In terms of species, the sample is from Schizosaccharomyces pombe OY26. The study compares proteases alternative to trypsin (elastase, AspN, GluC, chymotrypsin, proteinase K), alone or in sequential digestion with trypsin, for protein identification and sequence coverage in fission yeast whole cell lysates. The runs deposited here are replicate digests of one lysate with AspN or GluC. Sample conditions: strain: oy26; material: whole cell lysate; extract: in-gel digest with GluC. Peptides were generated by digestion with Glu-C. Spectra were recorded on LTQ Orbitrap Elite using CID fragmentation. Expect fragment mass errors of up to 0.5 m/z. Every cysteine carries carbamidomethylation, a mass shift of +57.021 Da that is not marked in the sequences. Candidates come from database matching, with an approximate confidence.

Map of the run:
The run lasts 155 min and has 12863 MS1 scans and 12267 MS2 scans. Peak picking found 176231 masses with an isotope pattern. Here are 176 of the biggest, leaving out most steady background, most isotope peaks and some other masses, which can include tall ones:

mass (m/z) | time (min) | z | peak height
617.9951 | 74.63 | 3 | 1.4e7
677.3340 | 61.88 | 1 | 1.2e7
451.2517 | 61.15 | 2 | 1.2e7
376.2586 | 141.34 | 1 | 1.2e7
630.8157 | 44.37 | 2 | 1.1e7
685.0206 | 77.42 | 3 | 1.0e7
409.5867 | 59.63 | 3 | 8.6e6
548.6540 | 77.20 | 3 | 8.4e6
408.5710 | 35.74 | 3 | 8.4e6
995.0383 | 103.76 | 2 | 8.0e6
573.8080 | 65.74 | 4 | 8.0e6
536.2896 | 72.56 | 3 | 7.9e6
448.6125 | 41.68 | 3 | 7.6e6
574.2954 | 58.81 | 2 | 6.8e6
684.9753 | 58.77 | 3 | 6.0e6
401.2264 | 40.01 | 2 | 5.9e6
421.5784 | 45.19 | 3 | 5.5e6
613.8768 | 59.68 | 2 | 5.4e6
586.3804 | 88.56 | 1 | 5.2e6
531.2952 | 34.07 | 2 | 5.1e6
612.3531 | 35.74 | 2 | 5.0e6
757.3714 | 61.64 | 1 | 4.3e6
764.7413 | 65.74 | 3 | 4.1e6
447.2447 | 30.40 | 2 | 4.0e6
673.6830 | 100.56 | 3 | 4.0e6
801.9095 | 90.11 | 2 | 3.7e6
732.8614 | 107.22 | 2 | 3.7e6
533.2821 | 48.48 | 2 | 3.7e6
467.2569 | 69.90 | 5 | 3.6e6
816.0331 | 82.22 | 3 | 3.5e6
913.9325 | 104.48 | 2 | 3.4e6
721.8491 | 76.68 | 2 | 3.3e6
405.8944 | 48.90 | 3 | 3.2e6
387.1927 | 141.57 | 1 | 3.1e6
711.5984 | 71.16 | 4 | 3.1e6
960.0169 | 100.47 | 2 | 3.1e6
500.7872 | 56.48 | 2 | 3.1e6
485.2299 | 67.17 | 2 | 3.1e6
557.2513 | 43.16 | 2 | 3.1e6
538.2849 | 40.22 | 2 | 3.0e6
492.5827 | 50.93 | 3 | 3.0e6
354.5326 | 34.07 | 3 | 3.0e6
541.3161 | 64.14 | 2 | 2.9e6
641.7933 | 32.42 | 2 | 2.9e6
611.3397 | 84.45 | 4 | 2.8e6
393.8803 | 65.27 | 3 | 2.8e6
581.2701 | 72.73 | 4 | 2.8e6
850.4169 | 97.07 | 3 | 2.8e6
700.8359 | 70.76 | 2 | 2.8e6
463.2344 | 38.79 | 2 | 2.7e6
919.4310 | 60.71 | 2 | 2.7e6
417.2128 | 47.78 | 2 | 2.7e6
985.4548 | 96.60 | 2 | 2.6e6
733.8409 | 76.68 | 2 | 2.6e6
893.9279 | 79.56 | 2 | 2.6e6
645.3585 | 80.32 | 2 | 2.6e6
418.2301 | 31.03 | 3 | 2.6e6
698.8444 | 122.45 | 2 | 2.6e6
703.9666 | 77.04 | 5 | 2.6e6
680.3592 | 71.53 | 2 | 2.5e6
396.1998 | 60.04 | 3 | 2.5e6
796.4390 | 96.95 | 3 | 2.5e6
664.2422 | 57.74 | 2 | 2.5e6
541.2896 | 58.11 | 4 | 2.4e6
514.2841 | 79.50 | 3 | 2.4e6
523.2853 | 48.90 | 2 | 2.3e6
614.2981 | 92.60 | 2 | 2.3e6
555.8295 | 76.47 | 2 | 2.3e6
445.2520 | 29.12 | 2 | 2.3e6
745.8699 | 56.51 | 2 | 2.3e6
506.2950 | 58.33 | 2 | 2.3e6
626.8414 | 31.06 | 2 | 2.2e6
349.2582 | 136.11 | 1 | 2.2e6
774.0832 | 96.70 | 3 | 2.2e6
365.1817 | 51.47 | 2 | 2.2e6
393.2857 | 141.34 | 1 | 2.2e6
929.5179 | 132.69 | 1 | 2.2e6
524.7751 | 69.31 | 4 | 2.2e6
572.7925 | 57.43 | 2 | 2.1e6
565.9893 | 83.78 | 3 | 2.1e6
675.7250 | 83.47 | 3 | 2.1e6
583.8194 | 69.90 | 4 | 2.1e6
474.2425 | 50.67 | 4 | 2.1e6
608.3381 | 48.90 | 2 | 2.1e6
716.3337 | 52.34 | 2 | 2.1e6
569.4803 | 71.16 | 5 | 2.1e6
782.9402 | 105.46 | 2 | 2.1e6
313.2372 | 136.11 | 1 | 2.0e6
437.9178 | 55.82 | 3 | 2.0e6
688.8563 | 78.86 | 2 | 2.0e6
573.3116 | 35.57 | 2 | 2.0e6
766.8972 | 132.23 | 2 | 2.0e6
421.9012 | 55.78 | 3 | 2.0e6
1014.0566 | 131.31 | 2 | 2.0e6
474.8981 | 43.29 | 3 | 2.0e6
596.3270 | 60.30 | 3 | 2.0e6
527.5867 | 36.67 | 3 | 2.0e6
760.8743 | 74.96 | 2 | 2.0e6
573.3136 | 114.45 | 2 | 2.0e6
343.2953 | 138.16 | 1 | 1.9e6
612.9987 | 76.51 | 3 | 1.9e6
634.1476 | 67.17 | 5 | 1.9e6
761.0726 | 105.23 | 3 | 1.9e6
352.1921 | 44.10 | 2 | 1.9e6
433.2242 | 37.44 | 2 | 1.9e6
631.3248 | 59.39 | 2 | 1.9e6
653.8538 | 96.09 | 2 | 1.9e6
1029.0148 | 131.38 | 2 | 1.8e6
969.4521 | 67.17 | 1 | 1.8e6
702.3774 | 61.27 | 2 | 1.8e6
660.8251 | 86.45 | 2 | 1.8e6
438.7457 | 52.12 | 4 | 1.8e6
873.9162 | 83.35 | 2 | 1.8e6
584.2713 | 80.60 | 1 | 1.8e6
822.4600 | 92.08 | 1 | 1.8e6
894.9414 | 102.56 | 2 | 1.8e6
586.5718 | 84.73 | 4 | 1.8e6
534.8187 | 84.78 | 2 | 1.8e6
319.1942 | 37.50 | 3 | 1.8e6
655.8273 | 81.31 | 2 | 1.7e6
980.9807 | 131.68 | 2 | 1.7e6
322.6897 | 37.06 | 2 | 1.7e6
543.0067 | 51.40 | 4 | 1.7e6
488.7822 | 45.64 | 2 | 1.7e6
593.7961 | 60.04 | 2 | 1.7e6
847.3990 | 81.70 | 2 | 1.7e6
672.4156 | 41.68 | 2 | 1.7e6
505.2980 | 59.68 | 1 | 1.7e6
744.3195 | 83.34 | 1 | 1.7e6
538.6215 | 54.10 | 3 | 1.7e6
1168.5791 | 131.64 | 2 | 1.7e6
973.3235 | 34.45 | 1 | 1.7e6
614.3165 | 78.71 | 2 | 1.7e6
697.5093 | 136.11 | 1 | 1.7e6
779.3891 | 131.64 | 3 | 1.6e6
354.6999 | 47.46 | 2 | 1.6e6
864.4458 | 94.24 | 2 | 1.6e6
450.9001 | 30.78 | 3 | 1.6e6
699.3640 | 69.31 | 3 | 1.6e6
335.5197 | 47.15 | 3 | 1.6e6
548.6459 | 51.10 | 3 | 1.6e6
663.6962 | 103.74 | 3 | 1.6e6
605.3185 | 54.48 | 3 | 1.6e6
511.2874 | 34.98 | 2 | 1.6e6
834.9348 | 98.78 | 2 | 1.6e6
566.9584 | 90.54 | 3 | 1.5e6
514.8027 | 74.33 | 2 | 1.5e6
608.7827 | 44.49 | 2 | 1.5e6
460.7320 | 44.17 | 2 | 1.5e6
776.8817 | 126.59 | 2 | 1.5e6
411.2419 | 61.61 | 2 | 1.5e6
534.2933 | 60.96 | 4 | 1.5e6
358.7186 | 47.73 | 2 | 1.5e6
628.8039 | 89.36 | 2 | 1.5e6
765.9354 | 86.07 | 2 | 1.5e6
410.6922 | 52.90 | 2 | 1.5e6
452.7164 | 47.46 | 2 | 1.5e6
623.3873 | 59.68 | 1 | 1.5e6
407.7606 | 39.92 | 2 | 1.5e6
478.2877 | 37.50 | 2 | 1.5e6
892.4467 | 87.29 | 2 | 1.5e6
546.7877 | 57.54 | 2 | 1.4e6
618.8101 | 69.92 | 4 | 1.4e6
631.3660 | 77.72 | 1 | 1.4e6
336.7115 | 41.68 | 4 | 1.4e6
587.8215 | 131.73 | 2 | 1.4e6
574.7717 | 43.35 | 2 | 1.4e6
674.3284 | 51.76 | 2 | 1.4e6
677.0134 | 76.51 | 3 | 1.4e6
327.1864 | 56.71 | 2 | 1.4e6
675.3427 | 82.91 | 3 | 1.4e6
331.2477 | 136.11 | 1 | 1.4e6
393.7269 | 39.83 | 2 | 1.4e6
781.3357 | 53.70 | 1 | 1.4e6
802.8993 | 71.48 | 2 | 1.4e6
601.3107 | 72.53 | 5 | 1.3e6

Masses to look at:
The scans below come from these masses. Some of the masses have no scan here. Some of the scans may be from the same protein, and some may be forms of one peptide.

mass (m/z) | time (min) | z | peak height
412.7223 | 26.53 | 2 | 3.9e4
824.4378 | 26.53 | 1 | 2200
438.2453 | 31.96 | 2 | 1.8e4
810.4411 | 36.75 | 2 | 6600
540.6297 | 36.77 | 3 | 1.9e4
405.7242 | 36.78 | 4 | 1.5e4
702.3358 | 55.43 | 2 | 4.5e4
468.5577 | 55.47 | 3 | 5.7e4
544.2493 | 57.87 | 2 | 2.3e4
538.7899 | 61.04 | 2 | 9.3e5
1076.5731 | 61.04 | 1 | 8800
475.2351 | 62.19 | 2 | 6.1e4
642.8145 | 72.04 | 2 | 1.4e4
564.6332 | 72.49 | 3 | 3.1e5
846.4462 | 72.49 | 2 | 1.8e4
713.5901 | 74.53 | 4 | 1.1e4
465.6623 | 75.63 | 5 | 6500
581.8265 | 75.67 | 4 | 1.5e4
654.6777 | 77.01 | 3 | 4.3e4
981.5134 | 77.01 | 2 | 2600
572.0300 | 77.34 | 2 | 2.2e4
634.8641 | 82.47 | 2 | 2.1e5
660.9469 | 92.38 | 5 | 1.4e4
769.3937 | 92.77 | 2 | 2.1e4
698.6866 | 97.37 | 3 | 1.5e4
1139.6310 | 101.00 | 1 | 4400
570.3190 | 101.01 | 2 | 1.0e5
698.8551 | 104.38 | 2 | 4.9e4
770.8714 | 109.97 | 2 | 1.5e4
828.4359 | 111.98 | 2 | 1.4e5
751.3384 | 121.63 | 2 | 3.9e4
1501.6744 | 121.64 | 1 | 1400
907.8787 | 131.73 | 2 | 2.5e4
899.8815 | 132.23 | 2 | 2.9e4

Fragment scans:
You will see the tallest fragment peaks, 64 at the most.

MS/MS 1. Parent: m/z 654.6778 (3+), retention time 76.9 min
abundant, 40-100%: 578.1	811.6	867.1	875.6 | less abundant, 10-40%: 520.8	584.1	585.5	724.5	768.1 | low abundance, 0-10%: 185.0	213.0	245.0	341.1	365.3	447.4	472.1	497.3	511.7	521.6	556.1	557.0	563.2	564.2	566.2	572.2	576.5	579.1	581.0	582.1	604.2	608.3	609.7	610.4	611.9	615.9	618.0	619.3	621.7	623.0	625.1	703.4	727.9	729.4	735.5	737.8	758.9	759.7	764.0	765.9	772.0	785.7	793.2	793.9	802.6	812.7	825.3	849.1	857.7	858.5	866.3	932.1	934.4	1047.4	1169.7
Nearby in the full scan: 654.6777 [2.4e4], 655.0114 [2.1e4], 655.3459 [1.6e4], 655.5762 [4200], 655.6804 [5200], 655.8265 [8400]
Best candidate: VIQSSYDEPVDARKIIE (confidence 99%)
Protein: Probable sulfite reductase [NADPH] flavoprotein component (SPCC584.01c, Q09878)
Peak annotations:
y6	729.4
y9 2+	520.8
y10	1169.7
y10 2+	585.5
y12 2+	724.5
y13 2+	768.1
y14 2+	811.6
y15 2+	875.6
y15 3+	584.1
y16 2+	932.1
b2	213.0
b3	341.1
y15-H2O 3+	578.1
b5-H2O	497.3

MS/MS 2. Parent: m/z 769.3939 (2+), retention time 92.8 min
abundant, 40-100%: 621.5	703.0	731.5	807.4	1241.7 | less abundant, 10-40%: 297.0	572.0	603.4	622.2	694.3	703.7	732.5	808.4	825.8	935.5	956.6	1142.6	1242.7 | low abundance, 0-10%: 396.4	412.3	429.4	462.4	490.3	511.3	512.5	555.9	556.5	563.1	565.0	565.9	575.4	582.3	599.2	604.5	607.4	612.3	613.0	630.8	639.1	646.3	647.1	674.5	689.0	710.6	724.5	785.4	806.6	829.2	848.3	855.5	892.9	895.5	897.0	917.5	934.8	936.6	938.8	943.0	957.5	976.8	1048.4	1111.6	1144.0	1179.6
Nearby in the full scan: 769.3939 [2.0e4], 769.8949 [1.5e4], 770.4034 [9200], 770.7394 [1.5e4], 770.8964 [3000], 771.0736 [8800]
Best candidate: no peptide assigned

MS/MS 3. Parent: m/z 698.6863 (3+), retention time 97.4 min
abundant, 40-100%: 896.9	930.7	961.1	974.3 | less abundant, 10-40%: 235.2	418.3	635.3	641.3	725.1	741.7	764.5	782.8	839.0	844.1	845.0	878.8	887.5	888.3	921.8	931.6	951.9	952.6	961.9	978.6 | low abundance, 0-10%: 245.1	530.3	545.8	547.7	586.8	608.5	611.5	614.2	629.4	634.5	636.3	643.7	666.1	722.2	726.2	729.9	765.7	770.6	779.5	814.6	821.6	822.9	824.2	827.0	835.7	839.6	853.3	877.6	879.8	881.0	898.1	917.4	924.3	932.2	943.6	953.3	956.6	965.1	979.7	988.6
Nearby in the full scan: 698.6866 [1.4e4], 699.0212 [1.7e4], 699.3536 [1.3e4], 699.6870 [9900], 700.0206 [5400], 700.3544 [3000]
Best candidate: (ac)-MEDLDTKIKTLKNMGVSE (confidence 99%)
Protein: UBA domain-containing protein 6 (ucp6, Q10187)
Peak annotations:
y2	235.2
y7	764.5
y8	877.6
y9	978.6
y13 2+	725.1
y14 2+	782.8
y15 2+	839.0
y16 2+	896.9
y17 2+	961.1
y17 3+	641.3
b3	418.3
b8	988.6
b15 2+	881.0
b16 2+	930.7
b17 2+	974.3
b16-H2O 2+	921.8
y7 iso1	765.7
y9 iso1	979.7

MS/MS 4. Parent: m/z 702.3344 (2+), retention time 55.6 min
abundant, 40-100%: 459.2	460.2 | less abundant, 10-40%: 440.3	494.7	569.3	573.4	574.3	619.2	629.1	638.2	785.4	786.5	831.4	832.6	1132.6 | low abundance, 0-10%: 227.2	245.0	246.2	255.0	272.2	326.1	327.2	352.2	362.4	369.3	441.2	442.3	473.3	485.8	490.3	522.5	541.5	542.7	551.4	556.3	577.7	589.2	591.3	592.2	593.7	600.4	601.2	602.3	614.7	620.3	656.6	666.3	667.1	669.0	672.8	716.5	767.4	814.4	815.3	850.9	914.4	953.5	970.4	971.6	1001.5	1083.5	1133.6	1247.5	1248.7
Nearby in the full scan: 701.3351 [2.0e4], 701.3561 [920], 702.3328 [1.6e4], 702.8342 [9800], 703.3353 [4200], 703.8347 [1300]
Best candidate: RDMSEPDRIVGE (confidence 99%)
Protein: Squalene epoxidase erg1 (erg1, Q9C1W3)
Peak annotations:
y5	573.4
y7	785.4
y8	914.4
y9	1001.5
y10	1132.6
y11	1247.5
b2	272.2
b4	490.3
b5	619.2
b7	831.4
b11 2+	629.1
y5-NH3	556.3
y7-H2O	767.4
b2-NH3	255.0
b4-NH3	473.3
b5-H2O	601.2
b5-NH3	602.3
b7-NH3	814.4
b8-NH3	970.4
b9-NH3	1083.5
a5	591.3
y5 iso1	574.3
b5 iso1	620.3
y7 iso1	786.5
b7 iso1	832.6
y10 iso1	1133.6
y11 iso1	1248.7

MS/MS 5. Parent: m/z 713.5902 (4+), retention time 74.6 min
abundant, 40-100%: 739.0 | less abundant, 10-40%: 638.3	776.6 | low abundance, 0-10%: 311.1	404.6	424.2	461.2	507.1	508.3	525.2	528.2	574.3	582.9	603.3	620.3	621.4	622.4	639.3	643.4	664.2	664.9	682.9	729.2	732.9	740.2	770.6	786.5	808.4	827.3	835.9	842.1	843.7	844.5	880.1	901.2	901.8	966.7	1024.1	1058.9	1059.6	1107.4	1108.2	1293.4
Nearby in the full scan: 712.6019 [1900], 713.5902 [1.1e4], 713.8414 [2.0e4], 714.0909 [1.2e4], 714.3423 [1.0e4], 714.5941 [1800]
Best candidate: ITNPVIPADEDDDEYQDLPAAKRHE (confidence 99%)
Protein: Multiple RNA-binding domain-containing protein 1 (mrd1, O13620)
Peak annotations:
y10 2+	582.9
y13 2+	786.5
y17 3+	682.9
y19 2+	1107.4
y19 3+	739.0
y20 3+	776.6
y22 3+	842.1
b5	525.2
b6	638.3
b6-H2O	620.3
b6-NH3	621.4
b6-NH3 iso1	622.4
b6 iso1	639.3

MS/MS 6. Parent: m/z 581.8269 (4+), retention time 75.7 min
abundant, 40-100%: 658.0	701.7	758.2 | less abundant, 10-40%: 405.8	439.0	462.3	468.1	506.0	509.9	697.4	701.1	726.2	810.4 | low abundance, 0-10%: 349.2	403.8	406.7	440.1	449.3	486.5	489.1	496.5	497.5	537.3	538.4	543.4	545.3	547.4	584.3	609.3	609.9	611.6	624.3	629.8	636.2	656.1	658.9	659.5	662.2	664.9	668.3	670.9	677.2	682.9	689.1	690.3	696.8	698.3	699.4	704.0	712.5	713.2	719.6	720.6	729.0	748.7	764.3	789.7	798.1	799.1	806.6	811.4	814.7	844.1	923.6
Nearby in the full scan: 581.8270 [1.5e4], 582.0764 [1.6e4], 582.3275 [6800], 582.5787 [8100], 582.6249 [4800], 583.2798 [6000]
Best candidate: RADLQILISPAGAPDFKRRAE (confidence 99%)
Protein: Probable sulfite reductase [NADPH] flavoprotein component (SPCC584.01c, Q09878)
Peak annotations:
y8 2+	509.9
y12 2+	658.0
y13 2+	701.7
y13 3+	468.1
y14 2+	758.2
y15 2+	814.7
b5	584.3
b6	697.4
b7	810.4
b7 2+	405.8
b8	923.6
b8 2+	462.3
y12 3+ or b4-NH3	439.0
b9 2+ or y14 3+	506.0
b6 iso1	698.3
b7 iso1	811.4

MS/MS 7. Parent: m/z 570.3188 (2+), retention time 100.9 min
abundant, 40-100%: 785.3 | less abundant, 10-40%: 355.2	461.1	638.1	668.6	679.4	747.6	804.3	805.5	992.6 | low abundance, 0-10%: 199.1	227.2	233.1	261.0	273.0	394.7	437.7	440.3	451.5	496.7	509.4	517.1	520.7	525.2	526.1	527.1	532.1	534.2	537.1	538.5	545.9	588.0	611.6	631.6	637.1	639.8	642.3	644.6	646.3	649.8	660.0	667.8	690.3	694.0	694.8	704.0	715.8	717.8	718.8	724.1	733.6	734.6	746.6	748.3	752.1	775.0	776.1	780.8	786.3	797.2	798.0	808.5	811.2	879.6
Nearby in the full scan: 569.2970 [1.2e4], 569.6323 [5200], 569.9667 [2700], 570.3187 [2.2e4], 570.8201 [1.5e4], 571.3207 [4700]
Best candidate: LLQPGGIEALE (confidence 99%)
Protein: Squalene epoxidase erg1 (erg1, Q9C1W3)
Peak annotations:
y2	261.0
y4	461.1
y8	785.3
b2	227.2
b3	355.2
b5	509.4
b7	679.4
b8	808.5
b9	879.6
b10	992.6
a2	199.1
y8 iso1	786.3

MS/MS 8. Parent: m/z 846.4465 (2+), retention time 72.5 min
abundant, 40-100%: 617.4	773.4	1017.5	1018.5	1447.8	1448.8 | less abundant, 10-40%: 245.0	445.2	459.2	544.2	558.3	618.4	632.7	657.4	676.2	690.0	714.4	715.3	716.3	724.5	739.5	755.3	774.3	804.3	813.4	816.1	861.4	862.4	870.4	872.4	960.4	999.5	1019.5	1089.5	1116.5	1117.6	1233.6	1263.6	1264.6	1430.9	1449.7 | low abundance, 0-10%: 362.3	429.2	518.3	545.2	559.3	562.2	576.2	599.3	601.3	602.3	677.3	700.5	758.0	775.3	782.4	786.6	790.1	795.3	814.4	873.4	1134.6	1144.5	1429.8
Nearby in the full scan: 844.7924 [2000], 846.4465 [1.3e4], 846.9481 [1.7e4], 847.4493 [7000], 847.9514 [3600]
Best candidate: LTVDFVGVGKKSSEPE (confidence 99%)
Protein: Small ribosomal subunit protein RACK1 (cpc2, Q10281)
Peak annotations:
y2	245.0
y6	676.2
y7	804.3
y8	861.4
y9	960.4
y10	1017.5
y11	1116.5
y12	1263.6
y12 2+	632.7
y13 2+	690.0
y14 2+	739.5
y15 2+	790.1
b4	429.2
b5	576.2
b14	1447.8
b14 2+	724.5
b15 2+	773.4
b5-H2O	558.3
b6-H2O	657.4
b7-H2O	714.4
b8-H2O	813.4
b9-H2O	870.4
b10-NH3	999.5
b14-H2O	1429.8
b5-H2O iso1	559.3
y6 iso1	677.3
b8-H2O iso1	814.4
y8 iso1	862.4
y10 iso1	1018.5
y11 iso1	1117.6
y12 iso1	1264.6
b14 iso1	1448.8

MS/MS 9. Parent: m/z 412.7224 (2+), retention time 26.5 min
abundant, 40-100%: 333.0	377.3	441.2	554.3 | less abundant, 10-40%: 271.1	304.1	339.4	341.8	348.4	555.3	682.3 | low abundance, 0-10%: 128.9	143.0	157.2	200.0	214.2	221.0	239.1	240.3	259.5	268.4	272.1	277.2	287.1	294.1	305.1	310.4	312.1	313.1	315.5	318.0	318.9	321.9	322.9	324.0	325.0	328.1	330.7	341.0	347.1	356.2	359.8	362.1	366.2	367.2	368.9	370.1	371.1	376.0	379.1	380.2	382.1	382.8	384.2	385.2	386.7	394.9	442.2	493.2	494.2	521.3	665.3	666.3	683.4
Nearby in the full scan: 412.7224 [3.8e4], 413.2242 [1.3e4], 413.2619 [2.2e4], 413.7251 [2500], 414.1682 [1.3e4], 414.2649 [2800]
Best candidate: AAQLHRE (confidence 99%)
Protein: Ubiquitin-conjugating enzyme E2 2 (rhp6, P23566)
Peak annotations:
y2	304.1
y3	441.2
y4	554.3
y5	682.3
y5 2+	341.8
y6 2+	377.3
b2	143.0
b3	271.1
b4	384.2
b5	521.3
b6 2+	339.4
y5-NH3	665.3
b4-H2O	366.2
b4-NH3	367.2
a4	356.2
a5	493.2
y3 iso1	442.2
y4 iso1	555.3
y5-NH3 iso1	666.3
y5 iso1	683.4

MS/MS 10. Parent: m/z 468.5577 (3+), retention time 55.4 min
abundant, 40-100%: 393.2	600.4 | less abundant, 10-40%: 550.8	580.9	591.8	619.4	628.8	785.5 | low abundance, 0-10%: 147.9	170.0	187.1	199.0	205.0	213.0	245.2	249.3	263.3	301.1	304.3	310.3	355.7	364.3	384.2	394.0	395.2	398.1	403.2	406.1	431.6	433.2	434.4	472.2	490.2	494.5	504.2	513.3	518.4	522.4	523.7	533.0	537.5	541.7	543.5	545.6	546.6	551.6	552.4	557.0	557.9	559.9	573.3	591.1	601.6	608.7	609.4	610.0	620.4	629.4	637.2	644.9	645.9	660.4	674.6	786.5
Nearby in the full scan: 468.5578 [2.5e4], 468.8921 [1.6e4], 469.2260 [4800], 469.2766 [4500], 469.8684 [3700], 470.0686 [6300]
Same neutral mass as scan 4, in a different charge state and at about the same time. Recurring here: scan 4's b4, b5, b11 2+, y5 and y7.
Best candidate: RDMSEPDRIVGE (confidence 99%)
Protein: Squalene epoxidase erg1 (erg1, Q9C1W3)
Peak annotations:
y1	147.9
y2	205.0
y3	304.3
y5	573.3
y7	785.5
y7 2+	393.2
b3	403.2
b4	490.2
b5	619.4
b9 2+	550.8
b10 2+	600.4
b11 2+	628.8
y2-H2O	187.1
b4-H2O	472.2
b5 iso1	620.4
y7 iso1	786.5

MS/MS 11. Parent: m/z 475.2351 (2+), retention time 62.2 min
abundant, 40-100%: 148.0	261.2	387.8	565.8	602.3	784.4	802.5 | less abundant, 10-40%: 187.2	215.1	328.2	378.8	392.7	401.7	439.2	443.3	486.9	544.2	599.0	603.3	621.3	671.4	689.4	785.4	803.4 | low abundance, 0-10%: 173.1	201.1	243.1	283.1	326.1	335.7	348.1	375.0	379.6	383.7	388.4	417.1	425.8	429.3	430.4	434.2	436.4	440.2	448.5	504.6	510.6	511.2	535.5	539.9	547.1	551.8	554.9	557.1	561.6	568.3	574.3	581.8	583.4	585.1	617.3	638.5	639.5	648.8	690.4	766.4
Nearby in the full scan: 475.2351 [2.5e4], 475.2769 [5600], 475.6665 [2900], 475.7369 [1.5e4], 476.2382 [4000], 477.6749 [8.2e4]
Best candidate: STHLYSLE (confidence 99%)
Protein: Small ribosomal subunit protein RACK1 (cpc2, Q10281)
Peak annotations:
y1	148.0
y2	261.2
y3	348.1
y4	511.2
b3	326.1
b4	439.2
b5	602.3
b6	689.4
b7	802.5
b7 2+	401.7
b6-H2O	671.4
b7-H2O	784.4
a5	574.3
b4 iso1	440.2
b5 iso1	603.3
b6 iso1	690.4
b7-H2O iso1	785.4
b7 iso1	803.4

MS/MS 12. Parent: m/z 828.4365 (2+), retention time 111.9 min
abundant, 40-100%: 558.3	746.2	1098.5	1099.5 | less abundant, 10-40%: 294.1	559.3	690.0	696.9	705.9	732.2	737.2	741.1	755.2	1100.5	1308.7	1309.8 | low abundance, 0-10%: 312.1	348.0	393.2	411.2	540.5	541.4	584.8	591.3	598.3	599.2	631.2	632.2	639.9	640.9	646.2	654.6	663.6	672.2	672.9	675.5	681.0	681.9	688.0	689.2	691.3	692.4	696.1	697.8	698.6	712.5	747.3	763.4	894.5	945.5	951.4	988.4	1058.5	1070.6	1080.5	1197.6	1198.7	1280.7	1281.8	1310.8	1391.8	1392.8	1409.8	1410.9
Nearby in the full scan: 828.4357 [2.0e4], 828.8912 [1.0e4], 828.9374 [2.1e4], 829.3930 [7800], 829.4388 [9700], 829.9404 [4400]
Best candidate: LNLHLDTSGFPITVE (confidence 99%)
Protein: Uncharacterized but2-like protein C27D7.09c (SPAC27D7.09c, O42663)
Peak annotations:
y3	348.0
y5	558.3
b5	591.3
b8	894.5
b9	951.4
b10	1098.5
b12	1308.7
b13	1409.8
b14 2+	755.2
b6-NH3	689.2
b10-H2O	1080.5
b13-H2O	1391.8
a10	1070.6
a12	1280.7
y13-H2O 2+ or b13 2+	705.9
y5 iso1	559.3
b10 iso1	1099.5
b12 iso1	1309.8

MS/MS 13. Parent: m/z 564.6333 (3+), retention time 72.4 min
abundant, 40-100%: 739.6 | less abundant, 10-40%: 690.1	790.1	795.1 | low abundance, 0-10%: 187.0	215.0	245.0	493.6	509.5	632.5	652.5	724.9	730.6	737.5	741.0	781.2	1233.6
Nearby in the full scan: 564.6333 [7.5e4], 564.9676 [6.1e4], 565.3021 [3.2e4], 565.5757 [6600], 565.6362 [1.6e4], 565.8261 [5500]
Same neutral mass as scan 8, at another charge and at about the same time. Shared peaks include scan 8's y2, y12 2+, y13 2+, y14 2+ and y15 2+.
Best candidate: LTVDFVGVGKKSSEPE (confidence 90%)
Protein: Small ribosomal subunit protein RACK1 (cpc2, Q10281)
Peak annotations:
y2	245.0
y12 2+	632.5
y13 2+	690.1
y14 2+	739.6
y15 2+	790.1
b2	215.0
y14-H2O 2+	730.6
a2	187.0

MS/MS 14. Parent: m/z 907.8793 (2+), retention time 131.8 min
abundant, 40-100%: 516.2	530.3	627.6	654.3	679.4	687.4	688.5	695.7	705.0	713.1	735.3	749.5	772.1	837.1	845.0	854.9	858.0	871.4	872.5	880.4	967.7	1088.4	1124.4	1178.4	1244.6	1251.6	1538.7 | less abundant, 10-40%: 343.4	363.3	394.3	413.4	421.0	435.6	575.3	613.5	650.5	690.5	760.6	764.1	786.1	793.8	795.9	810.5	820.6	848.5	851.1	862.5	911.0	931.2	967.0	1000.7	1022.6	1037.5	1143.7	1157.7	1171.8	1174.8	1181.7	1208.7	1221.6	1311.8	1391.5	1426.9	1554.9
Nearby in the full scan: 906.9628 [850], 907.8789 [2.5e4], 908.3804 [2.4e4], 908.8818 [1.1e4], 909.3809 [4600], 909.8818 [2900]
Best candidate: M(ox)MALTDDSYLSFFEE (confidence 80%); MM(ox)ALTDDSYLSFFEE (confidence 10%)
Protein: Uncharacterized but2-like protein C27D7.09c (SPAC27D7.09c, O42663) (or a close relative)
Peak annotations for the first candidate:
y10	1251.6
b6	679.4
b10	1157.7
b11	1244.6
b12	1391.5
b13	1538.7

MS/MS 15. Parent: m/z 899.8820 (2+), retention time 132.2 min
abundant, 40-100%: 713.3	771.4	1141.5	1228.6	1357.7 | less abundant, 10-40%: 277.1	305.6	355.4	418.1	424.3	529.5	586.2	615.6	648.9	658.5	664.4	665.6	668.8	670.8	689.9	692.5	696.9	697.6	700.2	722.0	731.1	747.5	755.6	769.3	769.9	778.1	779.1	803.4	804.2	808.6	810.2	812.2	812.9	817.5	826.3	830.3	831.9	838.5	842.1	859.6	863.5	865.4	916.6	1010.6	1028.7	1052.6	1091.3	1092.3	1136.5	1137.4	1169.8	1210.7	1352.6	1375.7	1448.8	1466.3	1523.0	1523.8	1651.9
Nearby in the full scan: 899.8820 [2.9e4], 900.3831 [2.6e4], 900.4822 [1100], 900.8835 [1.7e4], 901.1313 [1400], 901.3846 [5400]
Best candidate: MMALTDDSYLSFFEE (confidence 99%)
Protein: Uncharacterized but2-like protein C27D7.09c (SPAC27D7.09c, O42663) (or a close relative)
Peak annotations:
y2	277.1
y3	424.3
y5	658.5
y6	771.4
y9	1136.5
y11	1352.6
b7	778.1
b8	865.4
b10	1141.5
b11	1228.6
b12	1375.7
b13	1523.0
b14	1651.9
b11-H2O	1210.7
b12-H2O	1357.7
y9 iso1	1137.4
b13 iso1	1523.8

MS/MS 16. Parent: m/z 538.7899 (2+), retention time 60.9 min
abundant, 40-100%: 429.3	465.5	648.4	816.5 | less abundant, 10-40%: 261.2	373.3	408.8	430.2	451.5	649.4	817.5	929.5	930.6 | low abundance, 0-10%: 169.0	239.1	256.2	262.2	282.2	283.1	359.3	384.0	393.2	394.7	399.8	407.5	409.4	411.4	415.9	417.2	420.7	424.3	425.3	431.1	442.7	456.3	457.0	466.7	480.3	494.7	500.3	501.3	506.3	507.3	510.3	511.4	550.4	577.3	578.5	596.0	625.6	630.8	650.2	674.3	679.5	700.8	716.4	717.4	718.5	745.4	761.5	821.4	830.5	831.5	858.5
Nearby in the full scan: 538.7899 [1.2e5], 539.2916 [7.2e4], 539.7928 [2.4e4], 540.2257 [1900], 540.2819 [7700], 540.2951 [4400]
Best candidate: VRYSAAPALE (confidence 99%)
Protein: Large ribosomal subunit protein uL22B (rpl1702, O59794)
Peak annotations:
y2	261.2
y4	429.3
y5	500.3
y8	821.4
b4	506.3
b5	577.3
b6	648.4
b7 2+	373.3
b8	816.5
b8 2+	408.8
b9	929.5
b9 2+	465.5
y4-H2O	411.4
b9-H2O 2+	456.3
y4 iso1	430.2
y5 iso1	501.3
b6 iso1	649.4
b8 iso1	817.5
b9 iso1	930.6

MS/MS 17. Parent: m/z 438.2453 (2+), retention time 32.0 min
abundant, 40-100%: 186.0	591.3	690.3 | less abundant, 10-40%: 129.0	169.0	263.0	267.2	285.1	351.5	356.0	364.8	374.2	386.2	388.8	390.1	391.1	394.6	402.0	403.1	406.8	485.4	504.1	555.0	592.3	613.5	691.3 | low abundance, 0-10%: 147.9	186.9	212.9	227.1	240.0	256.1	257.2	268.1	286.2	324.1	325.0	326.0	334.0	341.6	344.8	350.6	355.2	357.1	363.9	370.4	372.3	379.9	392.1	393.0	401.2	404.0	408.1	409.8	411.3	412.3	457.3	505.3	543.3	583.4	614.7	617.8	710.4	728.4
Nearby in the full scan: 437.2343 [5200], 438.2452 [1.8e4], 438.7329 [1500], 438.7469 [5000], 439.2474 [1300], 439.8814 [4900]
Best candidate: GKVSLKDE (confidence 99%)
Protein: Protein bfr2 (bfr2, Q9US05)
Peak annotations:
y1	147.9
y2	263.0
y3	391.1
y4	504.1
y5	591.3
y6	690.3
y7 2+	409.8
b2	186.0
b3	285.1
b4	372.3
b5	485.4
b6	613.5
b7	728.4
b2-NH3	169.0
b3-H2O	267.2
b4-NH3	355.2
b7-H2O	710.4
a5	457.3
y3 iso1	392.1
y4 iso1	505.3
y5 iso1	592.3
y6 iso1	691.3

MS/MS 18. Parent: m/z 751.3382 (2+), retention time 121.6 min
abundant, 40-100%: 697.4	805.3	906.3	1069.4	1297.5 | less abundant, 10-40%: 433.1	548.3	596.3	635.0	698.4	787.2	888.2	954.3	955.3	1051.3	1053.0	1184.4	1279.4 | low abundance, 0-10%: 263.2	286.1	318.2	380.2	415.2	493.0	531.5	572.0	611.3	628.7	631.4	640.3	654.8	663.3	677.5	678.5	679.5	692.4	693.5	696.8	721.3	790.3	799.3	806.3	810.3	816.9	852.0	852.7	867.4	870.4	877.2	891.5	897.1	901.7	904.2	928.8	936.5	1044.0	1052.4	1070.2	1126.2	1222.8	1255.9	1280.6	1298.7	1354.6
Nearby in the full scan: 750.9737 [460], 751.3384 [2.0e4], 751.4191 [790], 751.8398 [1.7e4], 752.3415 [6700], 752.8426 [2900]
Best candidate: FDLGDSGLTYDIGE (confidence 98%)
Protein: Probable sulfite reductase [NADPH] flavoprotein component (SPCC584.01c, Q09878)
Peak annotations:
y3	318.2
y5	596.3
y6	697.4
y7	810.3
y8	867.4
y9	954.3
y10	1069.4
b5	548.3
b6	635.0
b8	805.3
b9	906.3
b11	1184.4
b12	1297.5
b8-H2O	787.2
b9-H2O	888.2
b12-H2O	1279.4
b4-H2O or y4-H2O	415.2
y4 or b4	433.1
y13 or b13	1354.6
y6 iso1	698.4
b8 iso1	806.3
y9 iso1	955.3
y10 iso1	1070.2
b12-H2O iso1	1280.6

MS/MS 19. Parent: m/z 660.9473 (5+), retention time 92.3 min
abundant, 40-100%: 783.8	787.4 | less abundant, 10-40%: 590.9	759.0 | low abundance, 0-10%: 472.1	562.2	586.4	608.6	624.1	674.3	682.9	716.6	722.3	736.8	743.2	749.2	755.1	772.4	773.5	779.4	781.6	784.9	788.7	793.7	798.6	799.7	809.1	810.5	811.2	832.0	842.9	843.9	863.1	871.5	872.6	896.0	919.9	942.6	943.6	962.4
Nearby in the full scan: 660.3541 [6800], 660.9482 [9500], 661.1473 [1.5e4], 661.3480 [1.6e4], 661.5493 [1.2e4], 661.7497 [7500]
Best candidate: unknown

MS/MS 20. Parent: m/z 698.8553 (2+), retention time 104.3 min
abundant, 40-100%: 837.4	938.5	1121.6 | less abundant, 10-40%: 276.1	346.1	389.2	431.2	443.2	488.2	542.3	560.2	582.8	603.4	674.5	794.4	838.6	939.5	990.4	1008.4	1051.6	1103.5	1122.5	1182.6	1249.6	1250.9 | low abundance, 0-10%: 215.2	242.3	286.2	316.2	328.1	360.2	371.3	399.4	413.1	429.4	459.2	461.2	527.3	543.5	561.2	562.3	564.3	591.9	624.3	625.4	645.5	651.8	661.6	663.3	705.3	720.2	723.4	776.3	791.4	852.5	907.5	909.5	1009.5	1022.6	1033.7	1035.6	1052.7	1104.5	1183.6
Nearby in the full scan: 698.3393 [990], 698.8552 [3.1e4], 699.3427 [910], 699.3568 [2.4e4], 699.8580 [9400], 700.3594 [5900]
Best candidate: VDMLTYADVLKE (confidence 99%)
Protein: Probable sulfite reductase [NADPH] flavoprotein component (SPCC584.01c, Q09878)
Peak annotations:
y2	276.1
y3	389.2
y4	488.2
y5	603.4
y7	837.4
y8	938.5
y9	1051.6
y10	1182.6
y10 2+	591.9
b2	215.2
b3	346.1
b4	459.2
b5	560.2
b6	723.4
b7	794.4
b8	909.5
b9	1008.4
b10	1121.6
b11	1249.6
y3-H2O	371.3
y10-H2O 2+	582.8
b3-H2O	328.1
b5-H2O	542.3
b6-H2O	705.3
b7-H2O	776.3
b9-H2O	990.4
b10-H2O	1103.5
a4	431.2
b5-H2O iso1	543.5
b5 iso1	561.2
y7 iso1	838.6
y8 iso1	939.5
b9 iso1	1009.5
y9 iso1	1052.7
b10-H2O iso1	1104.5
b10 iso1	1122.5
y10 iso1	1183.6

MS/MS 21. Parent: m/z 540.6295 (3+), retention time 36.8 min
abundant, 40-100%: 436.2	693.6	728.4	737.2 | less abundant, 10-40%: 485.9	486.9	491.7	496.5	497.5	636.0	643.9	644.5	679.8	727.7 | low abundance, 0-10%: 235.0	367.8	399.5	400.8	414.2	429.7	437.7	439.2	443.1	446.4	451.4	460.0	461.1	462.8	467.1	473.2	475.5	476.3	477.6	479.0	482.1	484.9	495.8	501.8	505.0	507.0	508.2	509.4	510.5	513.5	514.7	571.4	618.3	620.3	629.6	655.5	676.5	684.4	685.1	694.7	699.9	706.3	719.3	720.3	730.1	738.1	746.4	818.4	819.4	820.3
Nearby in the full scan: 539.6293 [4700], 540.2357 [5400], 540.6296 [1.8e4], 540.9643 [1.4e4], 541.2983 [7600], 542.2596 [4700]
Best candidate: AYKKKDALRPDVSE (confidence 99%)
Protein: Probable sulfite reductase [NADPH] flavoprotein component (SPCC584.01c, Q09878)
Peak annotations:
b11 2+	643.9
b13 2+	737.2
b13 3+	491.7
y2 or b2	235.0
y12 2+ or b12 2+	693.6

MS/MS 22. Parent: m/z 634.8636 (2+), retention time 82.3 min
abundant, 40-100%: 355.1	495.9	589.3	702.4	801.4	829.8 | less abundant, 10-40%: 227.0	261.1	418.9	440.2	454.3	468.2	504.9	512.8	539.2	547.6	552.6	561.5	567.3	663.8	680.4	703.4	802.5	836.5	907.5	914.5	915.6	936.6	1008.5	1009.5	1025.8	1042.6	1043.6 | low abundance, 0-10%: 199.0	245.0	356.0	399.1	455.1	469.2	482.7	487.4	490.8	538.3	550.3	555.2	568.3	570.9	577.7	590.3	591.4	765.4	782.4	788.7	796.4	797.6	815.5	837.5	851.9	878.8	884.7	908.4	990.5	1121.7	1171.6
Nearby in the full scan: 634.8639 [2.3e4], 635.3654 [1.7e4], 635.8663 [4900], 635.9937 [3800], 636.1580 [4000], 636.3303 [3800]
Best candidate: PEQLVLRATLE (confidence 99%)
Protein: Small ribosomal subunit protein RACK1 (cpc2, Q10281)
Peak annotations:
y2	261.1
y5	589.3
y6	702.4
y7	801.4
y8	914.5
y9	1042.6
y10	1171.6
b2	227.0
b3	355.1
b4	468.2
b5	567.3
b6	680.4
b7	836.5
b7 2+	418.9
b8	907.5
b8 2+	454.3
b9	1008.5
b9 2+	504.9
b10	1121.7
b10 2+	561.5
y9-H2O 2+	512.8
b5-NH3	550.3
b9-H2O	990.5
a2	199.0
a4	440.2
a5	539.2
b3 iso1	356.0
b4 iso1	469.2
b5 iso1	568.3
y5 iso1	590.3
y6 iso1	703.4
y7 iso1	802.5
b7 iso1	837.5
b8 iso1	908.4
y8 iso1	915.6
b9 iso1	1009.5
y9 iso1	1043.6

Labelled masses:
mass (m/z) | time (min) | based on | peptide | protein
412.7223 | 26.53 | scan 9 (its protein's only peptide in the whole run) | AAQLHRE | rhp6 (rests on one peptide)
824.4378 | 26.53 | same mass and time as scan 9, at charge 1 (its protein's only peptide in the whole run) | AAQLHRE | rhp6 (rests on one peptide)
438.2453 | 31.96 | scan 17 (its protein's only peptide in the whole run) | GKVSLKDE | bfr2 (rests on one peptide)
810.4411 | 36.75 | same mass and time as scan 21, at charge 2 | AYKKKDALRPDVSE | SPCC584.01c
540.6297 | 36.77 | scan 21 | AYKKKDALRPDVSE | SPCC584.01c
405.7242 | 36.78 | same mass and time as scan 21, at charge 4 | AYKKKDALRPDVSE | SPCC584.01c
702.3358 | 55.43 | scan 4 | RDMSEPDRIVGE | erg1
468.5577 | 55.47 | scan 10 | RDMSEPDRIVGE | erg1
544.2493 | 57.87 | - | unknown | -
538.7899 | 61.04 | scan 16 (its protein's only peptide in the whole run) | VRYSAAPALE | rpl1702 (rests on one peptide)
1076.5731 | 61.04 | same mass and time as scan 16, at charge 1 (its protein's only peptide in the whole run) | VRYSAAPALE | rpl1702 (rests on one peptide)
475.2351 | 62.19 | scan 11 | STHLYSLE | cpc2
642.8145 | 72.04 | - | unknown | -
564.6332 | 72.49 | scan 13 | LTVDFVGVGKKSSEPE | cpc2
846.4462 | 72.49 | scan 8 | LTVDFVGVGKKSSEPE | cpc2
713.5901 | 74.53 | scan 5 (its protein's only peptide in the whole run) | ITNPVIPADEDDDEYQDLPAAKRHE | mrd1 (rests on one peptide)
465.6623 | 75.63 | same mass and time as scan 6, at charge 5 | RADLQILISPAGAPDFKRRAE | SPCC584.01c
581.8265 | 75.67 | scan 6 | RADLQILISPAGAPDFKRRAE | SPCC584.01c
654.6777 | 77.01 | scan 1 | VIQSSYDEPVDARKIIE | SPCC584.01c
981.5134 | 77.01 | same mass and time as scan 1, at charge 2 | VIQSSYDEPVDARKIIE | SPCC584.01c
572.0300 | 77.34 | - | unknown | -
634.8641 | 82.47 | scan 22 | PEQLVLRATLE | cpc2
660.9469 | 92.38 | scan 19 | unknown | -
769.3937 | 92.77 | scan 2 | unknown | -
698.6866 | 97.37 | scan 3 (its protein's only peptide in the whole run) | (ac)-MEDLDTKIKTLKNMGVSE | ucp6 (rests on one peptide)
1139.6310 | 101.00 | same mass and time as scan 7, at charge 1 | LLQPGGIEALE | erg1
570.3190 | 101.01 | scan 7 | LLQPGGIEALE | erg1
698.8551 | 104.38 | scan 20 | VDMLTYADVLKE | SPCC584.01c
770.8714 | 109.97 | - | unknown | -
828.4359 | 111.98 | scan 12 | LNLHLDTSGFPITVE | SPAC27D7.09c
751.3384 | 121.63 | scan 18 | FDLGDSGLTYDIGE | SPCC584.01c
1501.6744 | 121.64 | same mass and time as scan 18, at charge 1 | FDLGDSGLTYDIGE | SPCC584.01c
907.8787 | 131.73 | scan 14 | M(ox)MALTDDSYLSFFEE (site uncertain) | SPAC27D7.09c (or a close relative)
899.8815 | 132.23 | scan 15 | MMALTDDSYLSFFEE | SPAC27D7.09c (or a close relative)

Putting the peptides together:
- Scans 1, 6, 18, 20 and 21: 5 peptides of Probable sulfite reductase [NADPH] flavoprotein component (SPCC584.01c, Q09878). These scans cover residues 609-622, 649-662, 738-770 and 977-993 of its 1006 residues.
- Scans 4, 7 and 10: 2 peptides of Squalene epoxidase erg1 (erg1, Q9C1W3). These scans cover residues 36-58 of its 457 residues.
- Scans 8, 11, 13 and 22: 3 peptides of Small ribosomal subunit protein RACK1 (cpc2, Q10281). These scans cover residues 2-12, 224-231 and 270-285 of its 314 residues.
- Scans 12, 14 and 15: 2 peptides of Uncharacterized but2-like protein C27D7.09c (SPAC27D7.09c, O42663). These scans cover residues 282-296 and 358-372 of its 383 residues. 1 of the peptides could also come from a close relative.